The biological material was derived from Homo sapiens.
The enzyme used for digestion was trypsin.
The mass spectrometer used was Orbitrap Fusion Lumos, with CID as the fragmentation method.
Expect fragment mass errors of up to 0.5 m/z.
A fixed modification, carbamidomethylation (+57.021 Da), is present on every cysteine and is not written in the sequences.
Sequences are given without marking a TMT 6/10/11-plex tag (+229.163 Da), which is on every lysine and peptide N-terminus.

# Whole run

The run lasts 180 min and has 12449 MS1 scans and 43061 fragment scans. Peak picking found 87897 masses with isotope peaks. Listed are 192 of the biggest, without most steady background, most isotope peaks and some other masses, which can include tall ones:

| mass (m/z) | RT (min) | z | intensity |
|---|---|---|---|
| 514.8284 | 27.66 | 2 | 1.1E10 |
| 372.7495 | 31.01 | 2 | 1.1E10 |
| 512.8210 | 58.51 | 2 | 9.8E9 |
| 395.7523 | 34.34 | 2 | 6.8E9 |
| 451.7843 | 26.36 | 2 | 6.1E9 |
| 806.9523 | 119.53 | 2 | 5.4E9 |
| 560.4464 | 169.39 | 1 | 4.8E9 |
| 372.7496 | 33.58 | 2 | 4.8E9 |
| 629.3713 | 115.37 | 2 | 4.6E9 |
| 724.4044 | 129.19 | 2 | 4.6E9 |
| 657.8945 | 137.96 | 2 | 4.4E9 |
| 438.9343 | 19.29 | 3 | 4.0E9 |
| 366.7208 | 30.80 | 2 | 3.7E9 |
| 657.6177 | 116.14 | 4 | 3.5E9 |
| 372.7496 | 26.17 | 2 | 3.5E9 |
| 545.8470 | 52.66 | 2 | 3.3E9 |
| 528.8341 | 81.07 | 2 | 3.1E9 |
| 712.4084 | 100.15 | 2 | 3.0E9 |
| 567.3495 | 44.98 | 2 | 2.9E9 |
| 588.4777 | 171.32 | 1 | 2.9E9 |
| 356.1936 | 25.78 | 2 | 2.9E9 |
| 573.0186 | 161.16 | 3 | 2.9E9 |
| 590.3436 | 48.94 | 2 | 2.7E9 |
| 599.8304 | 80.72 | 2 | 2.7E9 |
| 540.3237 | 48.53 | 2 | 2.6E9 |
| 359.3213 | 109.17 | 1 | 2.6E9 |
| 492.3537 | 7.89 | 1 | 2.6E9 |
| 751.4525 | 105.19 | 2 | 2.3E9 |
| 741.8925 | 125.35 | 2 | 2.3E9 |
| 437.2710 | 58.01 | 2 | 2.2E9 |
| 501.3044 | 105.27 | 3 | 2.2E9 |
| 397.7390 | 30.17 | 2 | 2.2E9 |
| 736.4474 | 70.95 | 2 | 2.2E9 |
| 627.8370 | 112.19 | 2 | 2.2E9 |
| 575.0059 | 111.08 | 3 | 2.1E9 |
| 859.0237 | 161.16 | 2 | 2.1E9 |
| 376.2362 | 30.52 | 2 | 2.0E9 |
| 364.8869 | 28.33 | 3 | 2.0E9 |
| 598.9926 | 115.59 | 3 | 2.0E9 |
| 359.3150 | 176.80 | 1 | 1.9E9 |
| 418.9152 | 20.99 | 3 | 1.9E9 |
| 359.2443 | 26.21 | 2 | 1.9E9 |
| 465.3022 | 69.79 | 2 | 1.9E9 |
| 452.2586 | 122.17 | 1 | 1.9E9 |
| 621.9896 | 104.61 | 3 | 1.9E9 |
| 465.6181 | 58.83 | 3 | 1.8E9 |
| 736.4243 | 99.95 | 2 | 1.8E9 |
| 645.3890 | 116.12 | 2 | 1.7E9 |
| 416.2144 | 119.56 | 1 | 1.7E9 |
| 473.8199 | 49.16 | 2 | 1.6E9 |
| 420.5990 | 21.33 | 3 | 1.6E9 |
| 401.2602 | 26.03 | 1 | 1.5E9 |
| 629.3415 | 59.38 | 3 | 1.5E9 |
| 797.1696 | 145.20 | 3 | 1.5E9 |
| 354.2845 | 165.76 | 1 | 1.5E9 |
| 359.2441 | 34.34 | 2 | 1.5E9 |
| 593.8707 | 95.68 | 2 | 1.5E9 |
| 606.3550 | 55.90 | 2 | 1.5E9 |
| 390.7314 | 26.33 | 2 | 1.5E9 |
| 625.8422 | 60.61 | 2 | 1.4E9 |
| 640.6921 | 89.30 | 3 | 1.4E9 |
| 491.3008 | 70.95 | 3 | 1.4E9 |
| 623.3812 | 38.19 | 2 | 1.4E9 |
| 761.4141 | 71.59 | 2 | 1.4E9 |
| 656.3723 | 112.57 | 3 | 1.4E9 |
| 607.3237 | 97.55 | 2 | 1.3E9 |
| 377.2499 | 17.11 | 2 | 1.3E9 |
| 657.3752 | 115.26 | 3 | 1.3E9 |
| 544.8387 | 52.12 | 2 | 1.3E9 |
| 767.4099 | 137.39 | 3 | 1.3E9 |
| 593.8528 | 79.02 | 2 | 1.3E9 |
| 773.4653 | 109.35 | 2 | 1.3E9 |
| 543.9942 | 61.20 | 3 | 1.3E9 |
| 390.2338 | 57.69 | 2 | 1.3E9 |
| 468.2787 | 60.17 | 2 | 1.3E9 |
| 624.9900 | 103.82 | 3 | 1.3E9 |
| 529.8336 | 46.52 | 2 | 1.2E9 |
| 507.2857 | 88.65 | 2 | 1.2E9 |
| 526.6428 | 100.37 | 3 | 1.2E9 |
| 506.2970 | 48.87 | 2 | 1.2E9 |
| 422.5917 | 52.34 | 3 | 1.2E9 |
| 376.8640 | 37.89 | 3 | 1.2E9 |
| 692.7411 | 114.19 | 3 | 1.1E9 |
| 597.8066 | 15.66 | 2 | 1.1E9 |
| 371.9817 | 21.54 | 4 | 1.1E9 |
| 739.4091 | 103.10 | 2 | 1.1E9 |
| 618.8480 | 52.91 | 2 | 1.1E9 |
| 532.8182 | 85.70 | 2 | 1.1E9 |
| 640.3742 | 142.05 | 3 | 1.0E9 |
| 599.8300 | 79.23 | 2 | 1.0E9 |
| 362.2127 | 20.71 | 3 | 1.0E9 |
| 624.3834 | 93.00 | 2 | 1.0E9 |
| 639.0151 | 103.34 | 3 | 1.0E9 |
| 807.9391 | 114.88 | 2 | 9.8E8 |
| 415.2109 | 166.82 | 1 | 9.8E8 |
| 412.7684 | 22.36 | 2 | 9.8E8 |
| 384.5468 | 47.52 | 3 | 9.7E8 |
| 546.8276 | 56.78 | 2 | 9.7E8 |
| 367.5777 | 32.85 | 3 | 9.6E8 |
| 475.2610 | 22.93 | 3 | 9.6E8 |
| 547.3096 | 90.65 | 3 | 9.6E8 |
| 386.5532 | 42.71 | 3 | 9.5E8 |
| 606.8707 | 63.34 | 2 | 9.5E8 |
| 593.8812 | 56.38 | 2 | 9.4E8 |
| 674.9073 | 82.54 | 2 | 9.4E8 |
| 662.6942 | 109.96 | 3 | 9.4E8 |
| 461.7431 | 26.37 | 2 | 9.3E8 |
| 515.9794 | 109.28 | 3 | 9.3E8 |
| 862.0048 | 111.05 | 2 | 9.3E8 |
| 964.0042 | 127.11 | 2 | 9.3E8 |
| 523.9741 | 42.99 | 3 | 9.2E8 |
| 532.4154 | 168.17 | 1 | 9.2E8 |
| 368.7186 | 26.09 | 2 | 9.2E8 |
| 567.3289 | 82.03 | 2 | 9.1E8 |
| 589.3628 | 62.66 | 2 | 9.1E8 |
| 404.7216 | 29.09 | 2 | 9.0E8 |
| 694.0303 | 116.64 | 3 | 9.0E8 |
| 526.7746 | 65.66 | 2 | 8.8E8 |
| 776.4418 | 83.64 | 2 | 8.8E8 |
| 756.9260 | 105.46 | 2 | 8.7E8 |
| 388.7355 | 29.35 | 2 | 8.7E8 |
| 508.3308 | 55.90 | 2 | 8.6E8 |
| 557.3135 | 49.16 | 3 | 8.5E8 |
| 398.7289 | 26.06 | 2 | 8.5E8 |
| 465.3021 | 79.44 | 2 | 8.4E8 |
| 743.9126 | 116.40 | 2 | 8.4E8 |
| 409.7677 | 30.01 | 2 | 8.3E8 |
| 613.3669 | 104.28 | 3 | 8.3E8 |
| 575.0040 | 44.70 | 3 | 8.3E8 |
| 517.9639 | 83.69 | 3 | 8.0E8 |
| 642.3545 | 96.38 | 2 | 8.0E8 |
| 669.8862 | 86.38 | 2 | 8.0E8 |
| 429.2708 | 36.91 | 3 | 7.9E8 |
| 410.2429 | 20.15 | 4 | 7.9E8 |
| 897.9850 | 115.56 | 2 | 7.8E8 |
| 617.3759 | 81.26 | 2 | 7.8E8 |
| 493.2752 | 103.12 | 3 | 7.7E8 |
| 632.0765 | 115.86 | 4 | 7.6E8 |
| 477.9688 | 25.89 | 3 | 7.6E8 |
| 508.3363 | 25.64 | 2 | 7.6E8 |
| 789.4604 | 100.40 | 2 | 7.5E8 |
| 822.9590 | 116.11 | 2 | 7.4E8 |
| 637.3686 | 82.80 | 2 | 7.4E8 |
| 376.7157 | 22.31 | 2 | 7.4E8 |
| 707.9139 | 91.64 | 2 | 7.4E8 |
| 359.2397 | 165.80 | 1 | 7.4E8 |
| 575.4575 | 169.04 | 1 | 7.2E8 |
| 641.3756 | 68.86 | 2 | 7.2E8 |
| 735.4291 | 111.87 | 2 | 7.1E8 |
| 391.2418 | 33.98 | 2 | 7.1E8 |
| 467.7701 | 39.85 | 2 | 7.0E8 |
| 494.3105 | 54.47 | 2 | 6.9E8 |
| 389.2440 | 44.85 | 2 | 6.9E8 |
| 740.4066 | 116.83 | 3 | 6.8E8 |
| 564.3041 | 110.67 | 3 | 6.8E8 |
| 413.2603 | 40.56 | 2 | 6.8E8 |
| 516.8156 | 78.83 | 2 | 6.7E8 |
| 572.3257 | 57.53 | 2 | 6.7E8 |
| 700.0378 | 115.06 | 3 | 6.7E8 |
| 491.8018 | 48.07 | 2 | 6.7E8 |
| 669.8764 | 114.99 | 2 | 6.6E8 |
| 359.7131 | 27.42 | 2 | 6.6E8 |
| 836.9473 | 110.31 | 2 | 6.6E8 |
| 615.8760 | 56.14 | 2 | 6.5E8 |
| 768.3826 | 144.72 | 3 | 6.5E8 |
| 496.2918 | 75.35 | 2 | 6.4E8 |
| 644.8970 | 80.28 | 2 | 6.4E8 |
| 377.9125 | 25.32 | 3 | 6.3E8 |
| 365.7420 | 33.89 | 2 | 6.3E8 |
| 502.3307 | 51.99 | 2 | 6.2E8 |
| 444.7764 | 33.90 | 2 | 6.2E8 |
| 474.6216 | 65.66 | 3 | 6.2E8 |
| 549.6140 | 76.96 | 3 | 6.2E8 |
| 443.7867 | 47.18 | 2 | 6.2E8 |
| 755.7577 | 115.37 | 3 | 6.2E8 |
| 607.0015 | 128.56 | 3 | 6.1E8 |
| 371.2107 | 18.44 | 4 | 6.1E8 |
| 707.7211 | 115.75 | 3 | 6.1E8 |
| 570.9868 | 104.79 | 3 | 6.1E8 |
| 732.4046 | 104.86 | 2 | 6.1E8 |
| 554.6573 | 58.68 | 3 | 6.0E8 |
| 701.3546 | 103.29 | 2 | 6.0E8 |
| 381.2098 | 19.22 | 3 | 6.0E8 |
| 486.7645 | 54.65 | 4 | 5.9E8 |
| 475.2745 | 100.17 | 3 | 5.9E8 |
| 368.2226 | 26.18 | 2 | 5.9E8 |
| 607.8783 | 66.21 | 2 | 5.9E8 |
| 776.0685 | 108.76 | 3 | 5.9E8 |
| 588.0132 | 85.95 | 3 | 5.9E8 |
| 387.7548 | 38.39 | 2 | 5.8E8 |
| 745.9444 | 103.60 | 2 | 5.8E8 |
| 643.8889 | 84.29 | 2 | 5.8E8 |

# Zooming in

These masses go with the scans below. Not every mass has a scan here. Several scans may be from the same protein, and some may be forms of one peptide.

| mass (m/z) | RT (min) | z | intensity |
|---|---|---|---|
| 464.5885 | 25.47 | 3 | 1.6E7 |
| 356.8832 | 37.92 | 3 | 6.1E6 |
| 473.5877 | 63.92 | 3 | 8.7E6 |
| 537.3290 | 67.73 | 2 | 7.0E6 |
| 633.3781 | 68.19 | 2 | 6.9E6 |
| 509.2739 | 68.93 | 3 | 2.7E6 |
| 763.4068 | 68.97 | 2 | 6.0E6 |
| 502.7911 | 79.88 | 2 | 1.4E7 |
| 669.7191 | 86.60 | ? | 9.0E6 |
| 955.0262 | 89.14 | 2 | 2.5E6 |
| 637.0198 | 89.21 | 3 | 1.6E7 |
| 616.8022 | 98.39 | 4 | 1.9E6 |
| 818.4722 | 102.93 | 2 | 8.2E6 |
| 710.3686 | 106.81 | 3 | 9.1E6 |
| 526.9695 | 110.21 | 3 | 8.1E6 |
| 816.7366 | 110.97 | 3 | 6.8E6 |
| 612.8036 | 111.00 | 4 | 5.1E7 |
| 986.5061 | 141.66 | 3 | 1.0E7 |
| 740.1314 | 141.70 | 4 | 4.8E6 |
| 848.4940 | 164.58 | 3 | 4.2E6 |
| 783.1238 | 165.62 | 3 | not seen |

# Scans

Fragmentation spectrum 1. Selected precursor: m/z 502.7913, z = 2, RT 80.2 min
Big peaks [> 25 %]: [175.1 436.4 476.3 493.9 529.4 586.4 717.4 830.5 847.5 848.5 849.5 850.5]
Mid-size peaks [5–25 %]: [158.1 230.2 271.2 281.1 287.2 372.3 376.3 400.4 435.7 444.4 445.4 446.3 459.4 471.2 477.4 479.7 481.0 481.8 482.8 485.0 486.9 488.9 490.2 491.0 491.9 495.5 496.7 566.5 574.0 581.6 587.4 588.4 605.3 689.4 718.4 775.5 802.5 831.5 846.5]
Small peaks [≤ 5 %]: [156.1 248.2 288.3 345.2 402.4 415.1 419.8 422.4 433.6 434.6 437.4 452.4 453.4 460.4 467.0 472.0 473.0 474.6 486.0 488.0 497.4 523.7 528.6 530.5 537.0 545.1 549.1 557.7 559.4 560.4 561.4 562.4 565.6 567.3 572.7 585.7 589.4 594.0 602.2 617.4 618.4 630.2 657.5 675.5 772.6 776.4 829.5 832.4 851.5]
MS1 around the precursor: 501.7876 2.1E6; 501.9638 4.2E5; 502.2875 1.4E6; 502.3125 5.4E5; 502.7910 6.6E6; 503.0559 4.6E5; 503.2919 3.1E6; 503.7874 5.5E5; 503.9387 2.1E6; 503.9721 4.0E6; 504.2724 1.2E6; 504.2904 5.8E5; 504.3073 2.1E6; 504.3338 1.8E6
Candidate: GLEGMIR (confident)
Fragment ions:
y1	175.1
y2-NH3	271.2
b1	287.2
a2	372.3
b2	400.4
y4	476.3
y4 isotope	477.4
parent-H2O^2	493.9
b3	529.4
b3 isotope	530.5
b4	586.4
y5-NH3	588.4
y5-NH3 isotope	589.4
y5	605.3
a5	689.4
b5	717.4
y6	718.4
b6	830.5
b6 isotope	831.5

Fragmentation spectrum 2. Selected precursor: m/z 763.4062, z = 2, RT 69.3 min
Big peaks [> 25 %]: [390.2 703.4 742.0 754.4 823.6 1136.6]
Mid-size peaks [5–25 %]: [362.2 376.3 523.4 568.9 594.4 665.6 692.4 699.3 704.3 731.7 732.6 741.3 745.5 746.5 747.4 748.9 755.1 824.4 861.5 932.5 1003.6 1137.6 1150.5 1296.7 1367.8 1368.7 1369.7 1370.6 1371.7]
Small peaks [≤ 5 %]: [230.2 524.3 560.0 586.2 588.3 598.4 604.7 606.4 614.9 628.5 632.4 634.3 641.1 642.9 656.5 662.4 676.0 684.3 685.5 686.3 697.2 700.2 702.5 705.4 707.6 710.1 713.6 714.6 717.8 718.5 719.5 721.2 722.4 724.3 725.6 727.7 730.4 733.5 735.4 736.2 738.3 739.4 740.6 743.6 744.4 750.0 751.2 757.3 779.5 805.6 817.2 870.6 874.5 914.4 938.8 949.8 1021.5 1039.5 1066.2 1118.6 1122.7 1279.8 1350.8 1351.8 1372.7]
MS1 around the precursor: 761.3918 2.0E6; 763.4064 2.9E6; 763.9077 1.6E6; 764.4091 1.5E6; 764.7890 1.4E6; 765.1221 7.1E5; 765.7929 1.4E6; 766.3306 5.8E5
Candidate: CPTDGTAAFK (confident)
Fragment ions:
a1	362.2
y1	376.3
b1	390.2
y2	523.4
y2 isotope	524.3
y9^2	568.9
b3	588.3
y3	594.4
y4	665.6
b4	703.4
b4 isotope	704.3
parent-H2O^2	754.4
y6	823.6
y6 isotope	824.4
b6	861.5
b7-H2O	914.4
b7	932.5
b8	1003.6
y9-H2O	1118.6
y9	1136.6
y9 isotope	1137.6
b9	1150.5

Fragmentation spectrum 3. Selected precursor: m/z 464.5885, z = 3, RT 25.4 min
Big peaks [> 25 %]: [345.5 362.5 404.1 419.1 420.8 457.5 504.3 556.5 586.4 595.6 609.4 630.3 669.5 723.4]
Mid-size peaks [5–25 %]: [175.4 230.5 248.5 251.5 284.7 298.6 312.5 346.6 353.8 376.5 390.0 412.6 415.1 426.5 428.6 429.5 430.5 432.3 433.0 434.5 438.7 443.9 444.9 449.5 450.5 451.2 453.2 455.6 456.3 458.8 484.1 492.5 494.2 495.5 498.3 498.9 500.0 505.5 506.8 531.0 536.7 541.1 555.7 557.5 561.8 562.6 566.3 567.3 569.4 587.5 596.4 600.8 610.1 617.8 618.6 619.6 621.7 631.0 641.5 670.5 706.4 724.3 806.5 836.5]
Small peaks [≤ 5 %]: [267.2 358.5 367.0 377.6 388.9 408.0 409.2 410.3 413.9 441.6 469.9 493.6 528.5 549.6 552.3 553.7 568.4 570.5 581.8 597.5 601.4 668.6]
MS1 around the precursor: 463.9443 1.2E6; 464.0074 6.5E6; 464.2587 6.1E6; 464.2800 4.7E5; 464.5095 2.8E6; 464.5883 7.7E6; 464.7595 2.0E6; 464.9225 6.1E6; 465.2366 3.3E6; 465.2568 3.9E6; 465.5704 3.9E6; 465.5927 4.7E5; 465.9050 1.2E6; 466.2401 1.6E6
Candidate: AGVVIHCNHR (confident)
Fragment ions:
y1	175.4
b2	358.5
y5^2	362.5
b6^2	404.1
y6^2	419.1
y3	426.5
b3	457.5
b7^2	484.1
b8^2	541.1
b4	556.5
b4 isotope	557.5
y4-NH3	569.4
y4-NH3 isotope	570.5
y4	586.4
y4 isotope	587.5
b9^2	609.4
b5	669.5
b5 isotope	670.5
y5	723.4
y5 isotope	724.3
b6	806.5
y6	836.5

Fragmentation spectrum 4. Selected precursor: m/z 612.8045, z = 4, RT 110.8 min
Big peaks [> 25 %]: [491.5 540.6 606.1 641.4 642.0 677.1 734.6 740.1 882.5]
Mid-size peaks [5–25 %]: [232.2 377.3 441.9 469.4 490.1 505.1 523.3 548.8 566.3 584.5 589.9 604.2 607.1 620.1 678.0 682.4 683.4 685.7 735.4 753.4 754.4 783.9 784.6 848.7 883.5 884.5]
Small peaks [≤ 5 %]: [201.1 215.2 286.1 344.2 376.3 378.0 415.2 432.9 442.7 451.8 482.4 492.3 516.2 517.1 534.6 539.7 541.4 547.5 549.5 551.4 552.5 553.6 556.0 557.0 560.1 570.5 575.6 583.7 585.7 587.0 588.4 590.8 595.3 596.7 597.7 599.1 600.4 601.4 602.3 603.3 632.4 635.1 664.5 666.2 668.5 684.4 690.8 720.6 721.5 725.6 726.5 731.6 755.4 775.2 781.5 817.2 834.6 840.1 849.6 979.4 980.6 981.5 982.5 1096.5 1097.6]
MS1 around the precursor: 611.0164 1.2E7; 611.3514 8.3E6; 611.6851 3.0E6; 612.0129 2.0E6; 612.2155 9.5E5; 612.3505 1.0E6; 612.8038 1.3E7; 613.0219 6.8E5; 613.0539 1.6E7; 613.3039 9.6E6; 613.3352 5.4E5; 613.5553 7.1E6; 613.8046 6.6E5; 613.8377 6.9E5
Candidate: FSSMAEVDAAMAARPHSIDGR (confident)
Fragment ions:
y2	232.2
b1	377.3
b6^2	441.9
b7^2	491.5
y9^2	505.1
a3 or y15^3	523.3
y10^2	540.6
y5	547.5
b3	551.4
b3 isotope	552.5
b9^2	584.5
y11^2	606.1
b10^2	620.1
y12^2	641.4
y13^2	677.1
b4	682.4
b4 isotope	683.4
y14^2	734.6
b19^3	740.1
b5	753.4
b5 isotope	754.4
y7	781.5
y15^2	783.9
y16^2	848.7
b6	882.5
b6 isotope	883.5
b7	981.5
b7 isotope	982.5
b8	1096.5
b8 isotope	1097.6

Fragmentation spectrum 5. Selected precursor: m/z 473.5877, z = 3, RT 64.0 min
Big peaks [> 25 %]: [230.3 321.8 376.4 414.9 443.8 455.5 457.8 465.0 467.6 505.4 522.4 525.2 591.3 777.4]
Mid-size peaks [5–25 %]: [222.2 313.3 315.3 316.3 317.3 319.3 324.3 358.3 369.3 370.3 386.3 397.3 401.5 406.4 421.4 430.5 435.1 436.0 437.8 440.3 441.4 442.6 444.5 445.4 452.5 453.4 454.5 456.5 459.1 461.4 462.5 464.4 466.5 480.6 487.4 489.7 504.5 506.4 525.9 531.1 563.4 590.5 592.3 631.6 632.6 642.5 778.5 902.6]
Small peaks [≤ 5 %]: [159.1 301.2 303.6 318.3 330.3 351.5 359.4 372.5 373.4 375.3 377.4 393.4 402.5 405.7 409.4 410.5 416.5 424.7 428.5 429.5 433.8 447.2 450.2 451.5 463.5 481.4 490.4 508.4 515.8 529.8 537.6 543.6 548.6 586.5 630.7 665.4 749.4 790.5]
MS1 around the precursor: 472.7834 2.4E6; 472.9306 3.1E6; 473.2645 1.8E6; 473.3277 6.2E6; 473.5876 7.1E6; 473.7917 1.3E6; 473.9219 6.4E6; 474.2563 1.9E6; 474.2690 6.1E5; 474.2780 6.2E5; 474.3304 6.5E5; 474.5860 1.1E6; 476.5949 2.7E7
Candidate: TMEWHEK (confident)
Fragment ions:
imm(W)	159.1
y3^2	321.8
y1	376.4
y1 isotope	377.4
y4^2	414.9
b5^2	457.8
parent-H2O^3	467.6
y2-H2O	487.4
y2	505.4
y2 isotope	506.4
b6^2	522.4
a3	563.4
b3	591.3
b3 isotope	592.3
y3	642.5
b4	777.4
b4 isotope	778.5

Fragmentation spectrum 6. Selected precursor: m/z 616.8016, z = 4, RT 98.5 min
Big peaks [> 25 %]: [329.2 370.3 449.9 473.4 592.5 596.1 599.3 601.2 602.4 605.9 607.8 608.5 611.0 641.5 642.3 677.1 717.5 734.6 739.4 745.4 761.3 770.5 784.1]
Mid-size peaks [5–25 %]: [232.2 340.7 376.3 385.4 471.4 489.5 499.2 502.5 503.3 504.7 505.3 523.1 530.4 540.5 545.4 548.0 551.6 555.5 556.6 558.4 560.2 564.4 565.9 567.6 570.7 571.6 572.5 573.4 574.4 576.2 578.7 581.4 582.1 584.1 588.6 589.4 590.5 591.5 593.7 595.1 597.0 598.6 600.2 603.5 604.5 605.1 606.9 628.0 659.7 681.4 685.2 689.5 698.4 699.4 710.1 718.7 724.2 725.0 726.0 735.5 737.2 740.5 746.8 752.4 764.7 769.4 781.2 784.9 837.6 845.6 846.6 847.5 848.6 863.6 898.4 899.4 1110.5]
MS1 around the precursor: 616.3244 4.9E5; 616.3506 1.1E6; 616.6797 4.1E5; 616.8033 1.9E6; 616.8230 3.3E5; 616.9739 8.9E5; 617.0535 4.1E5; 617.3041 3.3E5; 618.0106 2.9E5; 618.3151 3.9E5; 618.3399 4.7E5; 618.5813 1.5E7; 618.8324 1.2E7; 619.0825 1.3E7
Compared with scan 4, this peptide measures about 15.99 Da heavier. Shared peaks include scan 4's y7, y10^2, y11^2, y12^2, y13^2, y14^2, y15^2 and y16^2. Shifted by that mass, divided by the ion's charge: scan 4's b4 to 698.4, b5 to 769.4, b6 to 898.4, b10^2 to 628.0, b19^3 to 745.4.
Candidate: FSSM[Oxidation]AEVDAAMAARPHSIDGR (confident)
Fragment ions:
y2	232.2
y10^2	540.5
y11^2	605.9
b10^2	628.0
y12^2	641.5
y13^2	677.1
b4-NH3	681.4
b4	698.4
y14^2	734.6
b19^3	745.4
b5	769.4
y7	781.2
y15^2	784.1
y16^2	848.6
b6	898.4
b6 isotope	899.4

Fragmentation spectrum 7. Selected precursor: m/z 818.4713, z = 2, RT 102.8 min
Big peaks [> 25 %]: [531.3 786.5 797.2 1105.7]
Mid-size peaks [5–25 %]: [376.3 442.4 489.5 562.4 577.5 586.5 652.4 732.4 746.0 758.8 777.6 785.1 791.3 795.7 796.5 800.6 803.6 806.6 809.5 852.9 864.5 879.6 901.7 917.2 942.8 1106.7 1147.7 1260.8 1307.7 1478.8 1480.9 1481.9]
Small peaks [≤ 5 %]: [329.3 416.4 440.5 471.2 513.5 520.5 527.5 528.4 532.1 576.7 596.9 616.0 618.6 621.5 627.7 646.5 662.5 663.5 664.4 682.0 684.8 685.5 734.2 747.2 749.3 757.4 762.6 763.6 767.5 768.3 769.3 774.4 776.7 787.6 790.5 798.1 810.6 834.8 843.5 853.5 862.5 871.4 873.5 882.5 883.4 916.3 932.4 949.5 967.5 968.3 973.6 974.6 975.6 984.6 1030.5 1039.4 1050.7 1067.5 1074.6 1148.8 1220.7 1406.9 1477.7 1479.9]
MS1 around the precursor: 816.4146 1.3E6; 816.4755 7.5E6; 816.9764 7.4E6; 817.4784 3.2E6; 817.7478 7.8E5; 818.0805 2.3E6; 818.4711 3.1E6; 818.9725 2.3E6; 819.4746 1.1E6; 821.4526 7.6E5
Candidate: VSDPENLYLK (confident)
Fragment ions:
b1	329.3
y1	376.3
b2	416.4
y2	489.5
b3	531.3
y3	652.4
b5	757.4
parent-H2O^2	809.5
b6-H2O	853.5
y5-NH3	862.5
b6	871.4
y5	879.6
b7-NH3	967.5
b7	984.6
y7	1105.7
y7 isotope	1106.7
b8	1147.7
b8 isotope	1148.8
y8	1220.7
b9	1260.8
y9	1307.7

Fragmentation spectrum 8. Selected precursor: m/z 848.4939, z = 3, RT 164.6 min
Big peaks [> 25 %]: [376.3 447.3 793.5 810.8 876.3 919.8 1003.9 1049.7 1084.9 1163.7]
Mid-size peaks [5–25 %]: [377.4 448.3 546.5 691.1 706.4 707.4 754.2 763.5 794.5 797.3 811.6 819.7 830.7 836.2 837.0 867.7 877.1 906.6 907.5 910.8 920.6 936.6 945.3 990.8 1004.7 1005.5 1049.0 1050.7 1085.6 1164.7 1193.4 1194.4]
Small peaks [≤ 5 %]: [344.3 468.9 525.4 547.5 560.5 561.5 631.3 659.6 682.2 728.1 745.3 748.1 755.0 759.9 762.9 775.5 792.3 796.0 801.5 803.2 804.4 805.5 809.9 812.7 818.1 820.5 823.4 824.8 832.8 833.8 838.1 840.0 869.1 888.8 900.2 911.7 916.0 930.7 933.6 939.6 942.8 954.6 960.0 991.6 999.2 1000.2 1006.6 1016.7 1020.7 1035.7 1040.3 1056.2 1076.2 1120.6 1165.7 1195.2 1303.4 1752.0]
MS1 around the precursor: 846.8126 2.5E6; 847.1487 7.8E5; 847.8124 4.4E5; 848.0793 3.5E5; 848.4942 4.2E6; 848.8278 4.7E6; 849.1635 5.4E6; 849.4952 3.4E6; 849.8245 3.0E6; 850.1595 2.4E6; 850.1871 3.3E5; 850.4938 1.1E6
Candidate: VALFYLLNPYTILSCVAK (confident)
Fragment ions:
y1	376.3
y1 isotope	377.4
y2	447.3
y2 isotope	448.3
y3	546.5
y3 isotope	547.5
y10^2	691.1
y4	706.4
y4 isotope	707.4
y11^2	748.1
b11-H2O^2	754.2
y5-H2O	775.5
y5	793.5
y5 isotope	794.5
y12^2	804.4
b12-H2O^2	810.8
b12^2	819.7
b13^2	876.3
y6	906.6
y6 isotope	907.5
b14^2	919.8
b6	936.6
b15-H2O^2	990.8
b7	1049.7
b7 isotope	1050.7
b17^2	1084.9
y8	1120.6
b8	1163.7
b8 isotope	1164.7

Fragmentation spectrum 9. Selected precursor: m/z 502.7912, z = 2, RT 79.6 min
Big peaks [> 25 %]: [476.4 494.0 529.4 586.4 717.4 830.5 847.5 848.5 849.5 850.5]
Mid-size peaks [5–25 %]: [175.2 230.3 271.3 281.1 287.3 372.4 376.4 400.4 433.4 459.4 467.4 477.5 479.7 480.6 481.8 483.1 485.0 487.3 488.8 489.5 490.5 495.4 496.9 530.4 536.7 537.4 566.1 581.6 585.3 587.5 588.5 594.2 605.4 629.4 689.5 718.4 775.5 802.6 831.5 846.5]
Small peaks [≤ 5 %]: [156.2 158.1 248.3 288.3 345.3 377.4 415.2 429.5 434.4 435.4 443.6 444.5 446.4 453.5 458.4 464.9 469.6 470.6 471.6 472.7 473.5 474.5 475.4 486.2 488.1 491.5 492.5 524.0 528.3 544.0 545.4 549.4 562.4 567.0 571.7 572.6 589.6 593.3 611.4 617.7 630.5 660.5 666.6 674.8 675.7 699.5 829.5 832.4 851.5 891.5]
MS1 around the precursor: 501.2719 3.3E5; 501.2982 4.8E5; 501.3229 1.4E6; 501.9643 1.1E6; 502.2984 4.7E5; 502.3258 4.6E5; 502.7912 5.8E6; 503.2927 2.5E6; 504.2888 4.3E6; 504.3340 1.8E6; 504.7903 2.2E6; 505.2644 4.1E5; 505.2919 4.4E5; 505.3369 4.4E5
Same precursor as scan 1. The peaks in common include scan 1's b3, b4, b5, b6, y1, y4, y5 and y6.
Candidate: GLEGMIR (confident)
Fragment ions:
y1-NH3	158.1
y1	175.2
y2-NH3	271.3
b1	287.3
a2	372.4
b2	400.4
y4	476.4
y4 isotope	477.5
parent-H2O^2	494.0
b3	529.4
b3 isotope	530.4
b4	586.4
b4 isotope	587.5
y5	605.4
a5	689.5
b5-H2O	699.5
b5	717.4
y6	718.4
a6	802.6
b6	830.5
b6 isotope	831.5

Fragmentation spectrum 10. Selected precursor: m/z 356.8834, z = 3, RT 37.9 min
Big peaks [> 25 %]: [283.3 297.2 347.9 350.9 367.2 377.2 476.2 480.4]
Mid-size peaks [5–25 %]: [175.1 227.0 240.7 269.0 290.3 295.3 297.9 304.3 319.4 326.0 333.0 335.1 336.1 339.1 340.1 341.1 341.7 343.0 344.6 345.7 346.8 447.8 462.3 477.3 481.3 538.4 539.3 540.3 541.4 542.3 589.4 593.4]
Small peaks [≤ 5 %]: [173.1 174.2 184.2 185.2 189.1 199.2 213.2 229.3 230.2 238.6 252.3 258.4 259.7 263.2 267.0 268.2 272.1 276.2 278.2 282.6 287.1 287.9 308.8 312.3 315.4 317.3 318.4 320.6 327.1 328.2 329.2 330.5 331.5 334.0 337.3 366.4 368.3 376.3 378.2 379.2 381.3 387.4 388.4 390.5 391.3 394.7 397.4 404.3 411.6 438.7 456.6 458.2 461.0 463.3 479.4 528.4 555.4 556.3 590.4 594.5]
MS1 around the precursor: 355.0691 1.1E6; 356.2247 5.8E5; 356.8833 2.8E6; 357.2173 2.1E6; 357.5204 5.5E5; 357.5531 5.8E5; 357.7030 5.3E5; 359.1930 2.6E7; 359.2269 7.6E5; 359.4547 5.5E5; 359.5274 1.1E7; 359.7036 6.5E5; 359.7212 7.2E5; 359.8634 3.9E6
Candidate: HILVSDR (probable); or HLIEATR (unlikely)
More than one sequence is compatible with the scan.
Fragment ions for the leading candidate:
y1	175.1
b2^2	240.7
y5^2	295.3
b3^2	297.2
b4^2	346.8
parent-H2O^3	350.9
b1	367.2
b1 isotope	368.3
y3	377.2
y3 isotope	378.2
b6^2	447.8
b2-H2O	462.3
b2-H2O isotope	463.3
y4	476.2
y4 isotope	477.3
b2	480.4
b2 isotope	481.3
y5	589.4
y5 isotope	590.4
b3	593.4
b3 isotope	594.5

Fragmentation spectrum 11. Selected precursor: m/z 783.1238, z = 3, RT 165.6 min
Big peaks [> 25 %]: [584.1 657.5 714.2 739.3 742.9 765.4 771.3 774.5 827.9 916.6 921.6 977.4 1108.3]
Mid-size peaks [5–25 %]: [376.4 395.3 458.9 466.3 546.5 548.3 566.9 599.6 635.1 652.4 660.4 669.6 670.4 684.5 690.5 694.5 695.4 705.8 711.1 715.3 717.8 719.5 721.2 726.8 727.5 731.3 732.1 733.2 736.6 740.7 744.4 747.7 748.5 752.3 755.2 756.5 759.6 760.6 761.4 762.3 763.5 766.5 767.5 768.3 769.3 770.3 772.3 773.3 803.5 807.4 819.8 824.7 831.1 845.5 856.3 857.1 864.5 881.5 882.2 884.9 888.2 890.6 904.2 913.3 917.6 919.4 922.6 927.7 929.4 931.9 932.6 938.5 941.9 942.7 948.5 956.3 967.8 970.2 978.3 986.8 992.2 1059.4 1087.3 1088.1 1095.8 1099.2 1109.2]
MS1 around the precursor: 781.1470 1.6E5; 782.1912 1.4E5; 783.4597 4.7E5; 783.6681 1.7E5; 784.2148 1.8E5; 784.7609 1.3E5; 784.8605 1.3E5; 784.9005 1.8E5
Candidate: LLVVDQVVAFLGGLDLAYGR (probable)
Fragment ions:
y3	395.3
y4	466.3
b9^2	584.1
b10^2	657.5
y6	694.5
b11^2	714.2
b13^2	771.3
y7	807.4
y8	864.5
y9	921.6
y9 isotope	922.6
b16-H2O^2	932.6
b16^2	941.9
b17^2	977.4
b19^2	1087.3
b8	1095.8

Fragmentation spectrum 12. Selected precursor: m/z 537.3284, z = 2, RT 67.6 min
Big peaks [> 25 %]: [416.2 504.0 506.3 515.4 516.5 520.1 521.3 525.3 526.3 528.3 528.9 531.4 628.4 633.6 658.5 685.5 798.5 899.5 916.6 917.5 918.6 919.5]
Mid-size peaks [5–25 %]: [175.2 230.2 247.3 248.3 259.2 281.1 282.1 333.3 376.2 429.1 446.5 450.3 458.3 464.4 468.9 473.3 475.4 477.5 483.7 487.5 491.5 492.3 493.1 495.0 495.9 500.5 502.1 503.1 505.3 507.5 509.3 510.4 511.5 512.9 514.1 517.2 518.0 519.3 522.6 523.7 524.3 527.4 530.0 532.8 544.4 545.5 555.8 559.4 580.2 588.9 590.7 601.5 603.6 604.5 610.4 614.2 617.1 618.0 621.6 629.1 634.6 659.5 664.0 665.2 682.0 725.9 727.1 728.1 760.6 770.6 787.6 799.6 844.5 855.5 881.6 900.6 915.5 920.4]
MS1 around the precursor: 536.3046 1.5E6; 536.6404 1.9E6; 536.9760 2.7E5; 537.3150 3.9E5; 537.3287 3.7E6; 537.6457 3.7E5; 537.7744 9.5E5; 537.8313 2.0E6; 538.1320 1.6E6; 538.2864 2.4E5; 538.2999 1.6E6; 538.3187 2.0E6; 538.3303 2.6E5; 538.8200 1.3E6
Candidate: GEVLGITR (confident)
Fragment ions:
y1	175.2
a1 or y2-NH3	259.2
b2	416.2
b3	515.4
b3 isotope	516.5
parent-H2O^2	528.3
y5	559.4
b4-H2O	610.4
b4	628.4
y6	658.5
y6 isotope	659.5
b5	685.5
y7	787.6
b6	798.5
b6 isotope	799.6
b7-H2O	881.6
b7	899.5
b7 isotope	900.6

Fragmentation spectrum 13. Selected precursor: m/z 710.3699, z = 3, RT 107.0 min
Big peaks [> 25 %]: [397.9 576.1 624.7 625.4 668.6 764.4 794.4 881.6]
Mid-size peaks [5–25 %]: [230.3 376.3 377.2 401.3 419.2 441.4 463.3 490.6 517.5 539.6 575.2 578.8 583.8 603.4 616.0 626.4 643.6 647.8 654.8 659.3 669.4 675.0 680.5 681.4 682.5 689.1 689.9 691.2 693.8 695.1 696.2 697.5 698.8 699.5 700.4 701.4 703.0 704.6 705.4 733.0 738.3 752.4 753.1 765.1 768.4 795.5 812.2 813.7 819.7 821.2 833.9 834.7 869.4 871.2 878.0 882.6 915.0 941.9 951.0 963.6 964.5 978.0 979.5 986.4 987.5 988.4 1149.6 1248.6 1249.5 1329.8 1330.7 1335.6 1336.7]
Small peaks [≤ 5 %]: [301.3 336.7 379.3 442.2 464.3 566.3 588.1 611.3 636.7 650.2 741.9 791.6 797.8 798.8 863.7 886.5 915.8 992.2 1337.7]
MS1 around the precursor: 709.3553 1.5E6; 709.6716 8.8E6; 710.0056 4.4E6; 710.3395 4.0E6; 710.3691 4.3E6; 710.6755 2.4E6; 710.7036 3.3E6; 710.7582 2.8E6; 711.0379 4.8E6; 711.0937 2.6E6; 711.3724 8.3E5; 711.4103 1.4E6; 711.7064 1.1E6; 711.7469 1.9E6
Candidate: AAEDSPYWVSPAYSK (confident)
Fragment ions:
b1	301.3
y1	376.3
y1 isotope	377.2
y5^2	397.9
y6^2	441.4
y2	463.3
y2 isotope	464.3
b8-H2O^2	566.3
y8^2	583.8
b9^2	624.7
y3	626.4
b10^2	668.6
y4-NH3	680.5
y4-NH3 isotope	681.4
y4	697.5
parent-H2O^3	704.6
b12^2	752.4
y5	794.4
y5 isotope	795.5
b13^2	833.9
y6	881.6
y6 isotope	882.6
y14^2	915.0
b7 or y7-NH3	963.6
b9	1248.6
b9 isotope	1249.5
y9	1329.8
y9 isotope	1330.7
b10	1335.6

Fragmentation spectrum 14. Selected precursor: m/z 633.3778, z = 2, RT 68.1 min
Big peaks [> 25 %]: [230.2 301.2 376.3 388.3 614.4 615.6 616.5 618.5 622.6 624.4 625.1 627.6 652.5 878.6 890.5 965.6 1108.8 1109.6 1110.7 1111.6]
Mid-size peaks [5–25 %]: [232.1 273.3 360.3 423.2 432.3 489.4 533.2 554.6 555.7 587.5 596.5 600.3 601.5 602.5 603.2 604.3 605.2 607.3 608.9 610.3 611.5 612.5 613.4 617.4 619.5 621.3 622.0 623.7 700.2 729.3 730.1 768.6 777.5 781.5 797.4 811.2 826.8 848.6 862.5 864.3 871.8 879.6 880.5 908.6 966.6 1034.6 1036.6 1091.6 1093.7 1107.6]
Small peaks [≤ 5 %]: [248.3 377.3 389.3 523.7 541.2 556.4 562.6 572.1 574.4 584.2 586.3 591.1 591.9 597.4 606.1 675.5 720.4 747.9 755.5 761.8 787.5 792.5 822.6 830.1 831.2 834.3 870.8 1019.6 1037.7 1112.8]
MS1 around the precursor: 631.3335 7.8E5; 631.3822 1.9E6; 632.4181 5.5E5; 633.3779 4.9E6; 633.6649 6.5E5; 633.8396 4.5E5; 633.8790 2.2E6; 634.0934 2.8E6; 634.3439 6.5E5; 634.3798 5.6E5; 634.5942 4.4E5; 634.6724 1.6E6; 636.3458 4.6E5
Candidate: ASPEYLK (confident)
Fragment ions:
a1	273.3
b1	301.2
a2	360.3
y1	376.3
y1 isotope	377.3
b2	388.3
b2 isotope	389.3
y2	489.4
b4	614.4
parent-H2O^2	624.4
y3	652.5
b5	777.5
y4	781.5
a6	862.5
y5	878.6
y5 isotope	879.6
b6	890.5
y6	965.6
y6 isotope	966.6

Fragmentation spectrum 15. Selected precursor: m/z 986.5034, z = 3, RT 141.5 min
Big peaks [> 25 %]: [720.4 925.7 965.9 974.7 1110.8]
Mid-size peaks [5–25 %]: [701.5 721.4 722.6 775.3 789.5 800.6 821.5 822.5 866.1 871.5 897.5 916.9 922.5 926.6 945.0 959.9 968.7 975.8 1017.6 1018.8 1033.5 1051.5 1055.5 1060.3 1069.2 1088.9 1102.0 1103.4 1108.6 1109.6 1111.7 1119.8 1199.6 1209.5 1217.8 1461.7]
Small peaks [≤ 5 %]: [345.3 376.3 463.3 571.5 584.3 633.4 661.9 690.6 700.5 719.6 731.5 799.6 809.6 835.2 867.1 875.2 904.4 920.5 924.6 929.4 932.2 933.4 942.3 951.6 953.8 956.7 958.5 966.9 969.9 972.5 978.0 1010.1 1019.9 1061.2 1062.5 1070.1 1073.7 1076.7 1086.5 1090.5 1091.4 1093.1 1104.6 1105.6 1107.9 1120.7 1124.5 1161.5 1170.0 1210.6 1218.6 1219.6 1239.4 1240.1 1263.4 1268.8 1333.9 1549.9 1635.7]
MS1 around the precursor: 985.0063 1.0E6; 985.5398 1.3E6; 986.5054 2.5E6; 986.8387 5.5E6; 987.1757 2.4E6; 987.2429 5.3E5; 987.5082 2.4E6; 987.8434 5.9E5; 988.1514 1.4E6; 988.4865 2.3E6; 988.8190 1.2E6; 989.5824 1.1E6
Candidate: LFEAVDLSIDESSLTGETTPCSK (confident)
Fragment ions:
y1	376.3
y2	463.3
y4	720.4
y4 isotope	721.4
b12^2	775.3
b5	789.5
y5	821.5
y5 isotope	822.5
b14-H2O^2	866.1
y6	922.5
b15^2	925.7
b16-H2O^2	945.0
b7	1017.6
b17^2 or y17-H2O^2	1018.8
y7-H2O	1033.5
y7	1051.5
b18-H2O^2	1060.3
b18^2	1069.2
y8	1108.6
y8 isotope	1109.6
b19-H2O^2	1110.8
b19^2	1119.8
y20^2	1170.0
y9	1209.5
y9 isotope	1210.6
b9	1217.8
b9 isotope	1218.6
b13	1635.7

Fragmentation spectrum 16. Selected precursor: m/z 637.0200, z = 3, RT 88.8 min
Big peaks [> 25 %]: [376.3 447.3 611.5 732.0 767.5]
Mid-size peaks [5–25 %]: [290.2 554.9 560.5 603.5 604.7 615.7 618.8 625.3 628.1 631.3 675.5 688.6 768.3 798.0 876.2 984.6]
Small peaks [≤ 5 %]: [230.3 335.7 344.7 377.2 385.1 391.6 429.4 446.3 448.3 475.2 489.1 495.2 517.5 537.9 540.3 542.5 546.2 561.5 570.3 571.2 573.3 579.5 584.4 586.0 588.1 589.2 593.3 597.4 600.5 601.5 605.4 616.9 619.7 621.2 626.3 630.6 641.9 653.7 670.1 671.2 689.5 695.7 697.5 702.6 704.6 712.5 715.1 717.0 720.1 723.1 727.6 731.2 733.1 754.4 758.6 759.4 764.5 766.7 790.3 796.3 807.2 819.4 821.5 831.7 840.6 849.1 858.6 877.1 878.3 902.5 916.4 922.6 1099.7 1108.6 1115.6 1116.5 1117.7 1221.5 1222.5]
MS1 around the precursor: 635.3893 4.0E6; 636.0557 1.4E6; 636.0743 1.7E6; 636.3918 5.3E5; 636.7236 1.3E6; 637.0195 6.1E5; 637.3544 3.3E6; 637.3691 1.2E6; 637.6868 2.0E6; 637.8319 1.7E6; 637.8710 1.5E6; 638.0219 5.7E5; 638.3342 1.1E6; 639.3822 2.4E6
Candidate: GSCVSTTEGIQLAK (confident)
Fragment ions:
y1	376.3
y1 isotope	377.2
y2-H2O	429.4
y2	447.3
y2 isotope	448.3
b9^2	554.9
y3	560.5
y3 isotope	561.5
b10^2	611.5
b11^2	675.5
y11^2 or y4	688.6
b12^2	732.0
b13^2	767.5
b6	821.5
y6-H2O	840.6
b9	1108.6
b10	1221.5
b10 isotope	1222.5

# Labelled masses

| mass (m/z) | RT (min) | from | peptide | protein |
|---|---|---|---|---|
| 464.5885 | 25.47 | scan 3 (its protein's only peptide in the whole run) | AGVVIHCNHR | SRD5A3 (rests on one peptide) |
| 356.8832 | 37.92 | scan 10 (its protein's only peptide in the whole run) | HILVSDR | CHST14 (rests on one peptide) |
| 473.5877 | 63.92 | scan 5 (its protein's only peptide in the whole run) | TMEWHEK | VPS50 (rests on one peptide) |
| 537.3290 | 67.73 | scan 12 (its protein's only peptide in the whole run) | GEVLGITR | POLR3A (rests on one peptide) |
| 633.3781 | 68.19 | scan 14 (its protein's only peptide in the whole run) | ASPEYLK | TTC13 (rests on one peptide) |
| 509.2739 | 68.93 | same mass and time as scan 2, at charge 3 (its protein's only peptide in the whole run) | CPTDGTAAFK | LTBP3 (rests on one peptide) |
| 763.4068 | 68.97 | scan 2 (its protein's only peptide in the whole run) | CPTDGTAAFK | LTBP3 (rests on one peptide) |
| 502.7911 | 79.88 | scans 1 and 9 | GLEGMIR | PLD2 |
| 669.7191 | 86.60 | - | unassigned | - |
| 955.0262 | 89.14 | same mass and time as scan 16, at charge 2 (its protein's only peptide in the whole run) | GSCVSTTEGIQLAK | RHOBTB3 (rests on one peptide) |
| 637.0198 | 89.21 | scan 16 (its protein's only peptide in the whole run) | GSCVSTTEGIQLAK | RHOBTB3 (rests on one peptide) |
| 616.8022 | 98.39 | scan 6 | FSSM[Oxidation]AEVDAAMAARPHSIDGR | HNRNPA2B1 |
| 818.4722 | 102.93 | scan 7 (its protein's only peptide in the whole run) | VSDPENLYLK | NFIL3 (rests on one peptide) |
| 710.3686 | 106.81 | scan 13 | AAEDSPYWVSPAYSK | WDR70 |
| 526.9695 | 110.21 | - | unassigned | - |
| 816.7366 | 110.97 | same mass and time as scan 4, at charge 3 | FSSMAEVDAAMAARPHSIDGR | HNRNPA2B1 |
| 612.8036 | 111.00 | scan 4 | FSSMAEVDAAMAARPHSIDGR | HNRNPA2B1 |
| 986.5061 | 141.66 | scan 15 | LFEAVDLSIDESSLTGETTPCSK | ATP2C1 |
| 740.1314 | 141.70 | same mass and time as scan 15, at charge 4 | LFEAVDLSIDESSLTGETTPCSK | ATP2C1 |
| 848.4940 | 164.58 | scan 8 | VALFYLLNPYTILSCVAK | PIGU |
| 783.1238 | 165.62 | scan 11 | LLVVDQVVAFLGGLDLAYGR | PLD2 |

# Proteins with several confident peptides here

- Scans 1, 9 and 11: 2 peptides of Phospholipase D2 (PLD2, O14939). These scans cover residues 204-210 and 445-464 of its 933 residues.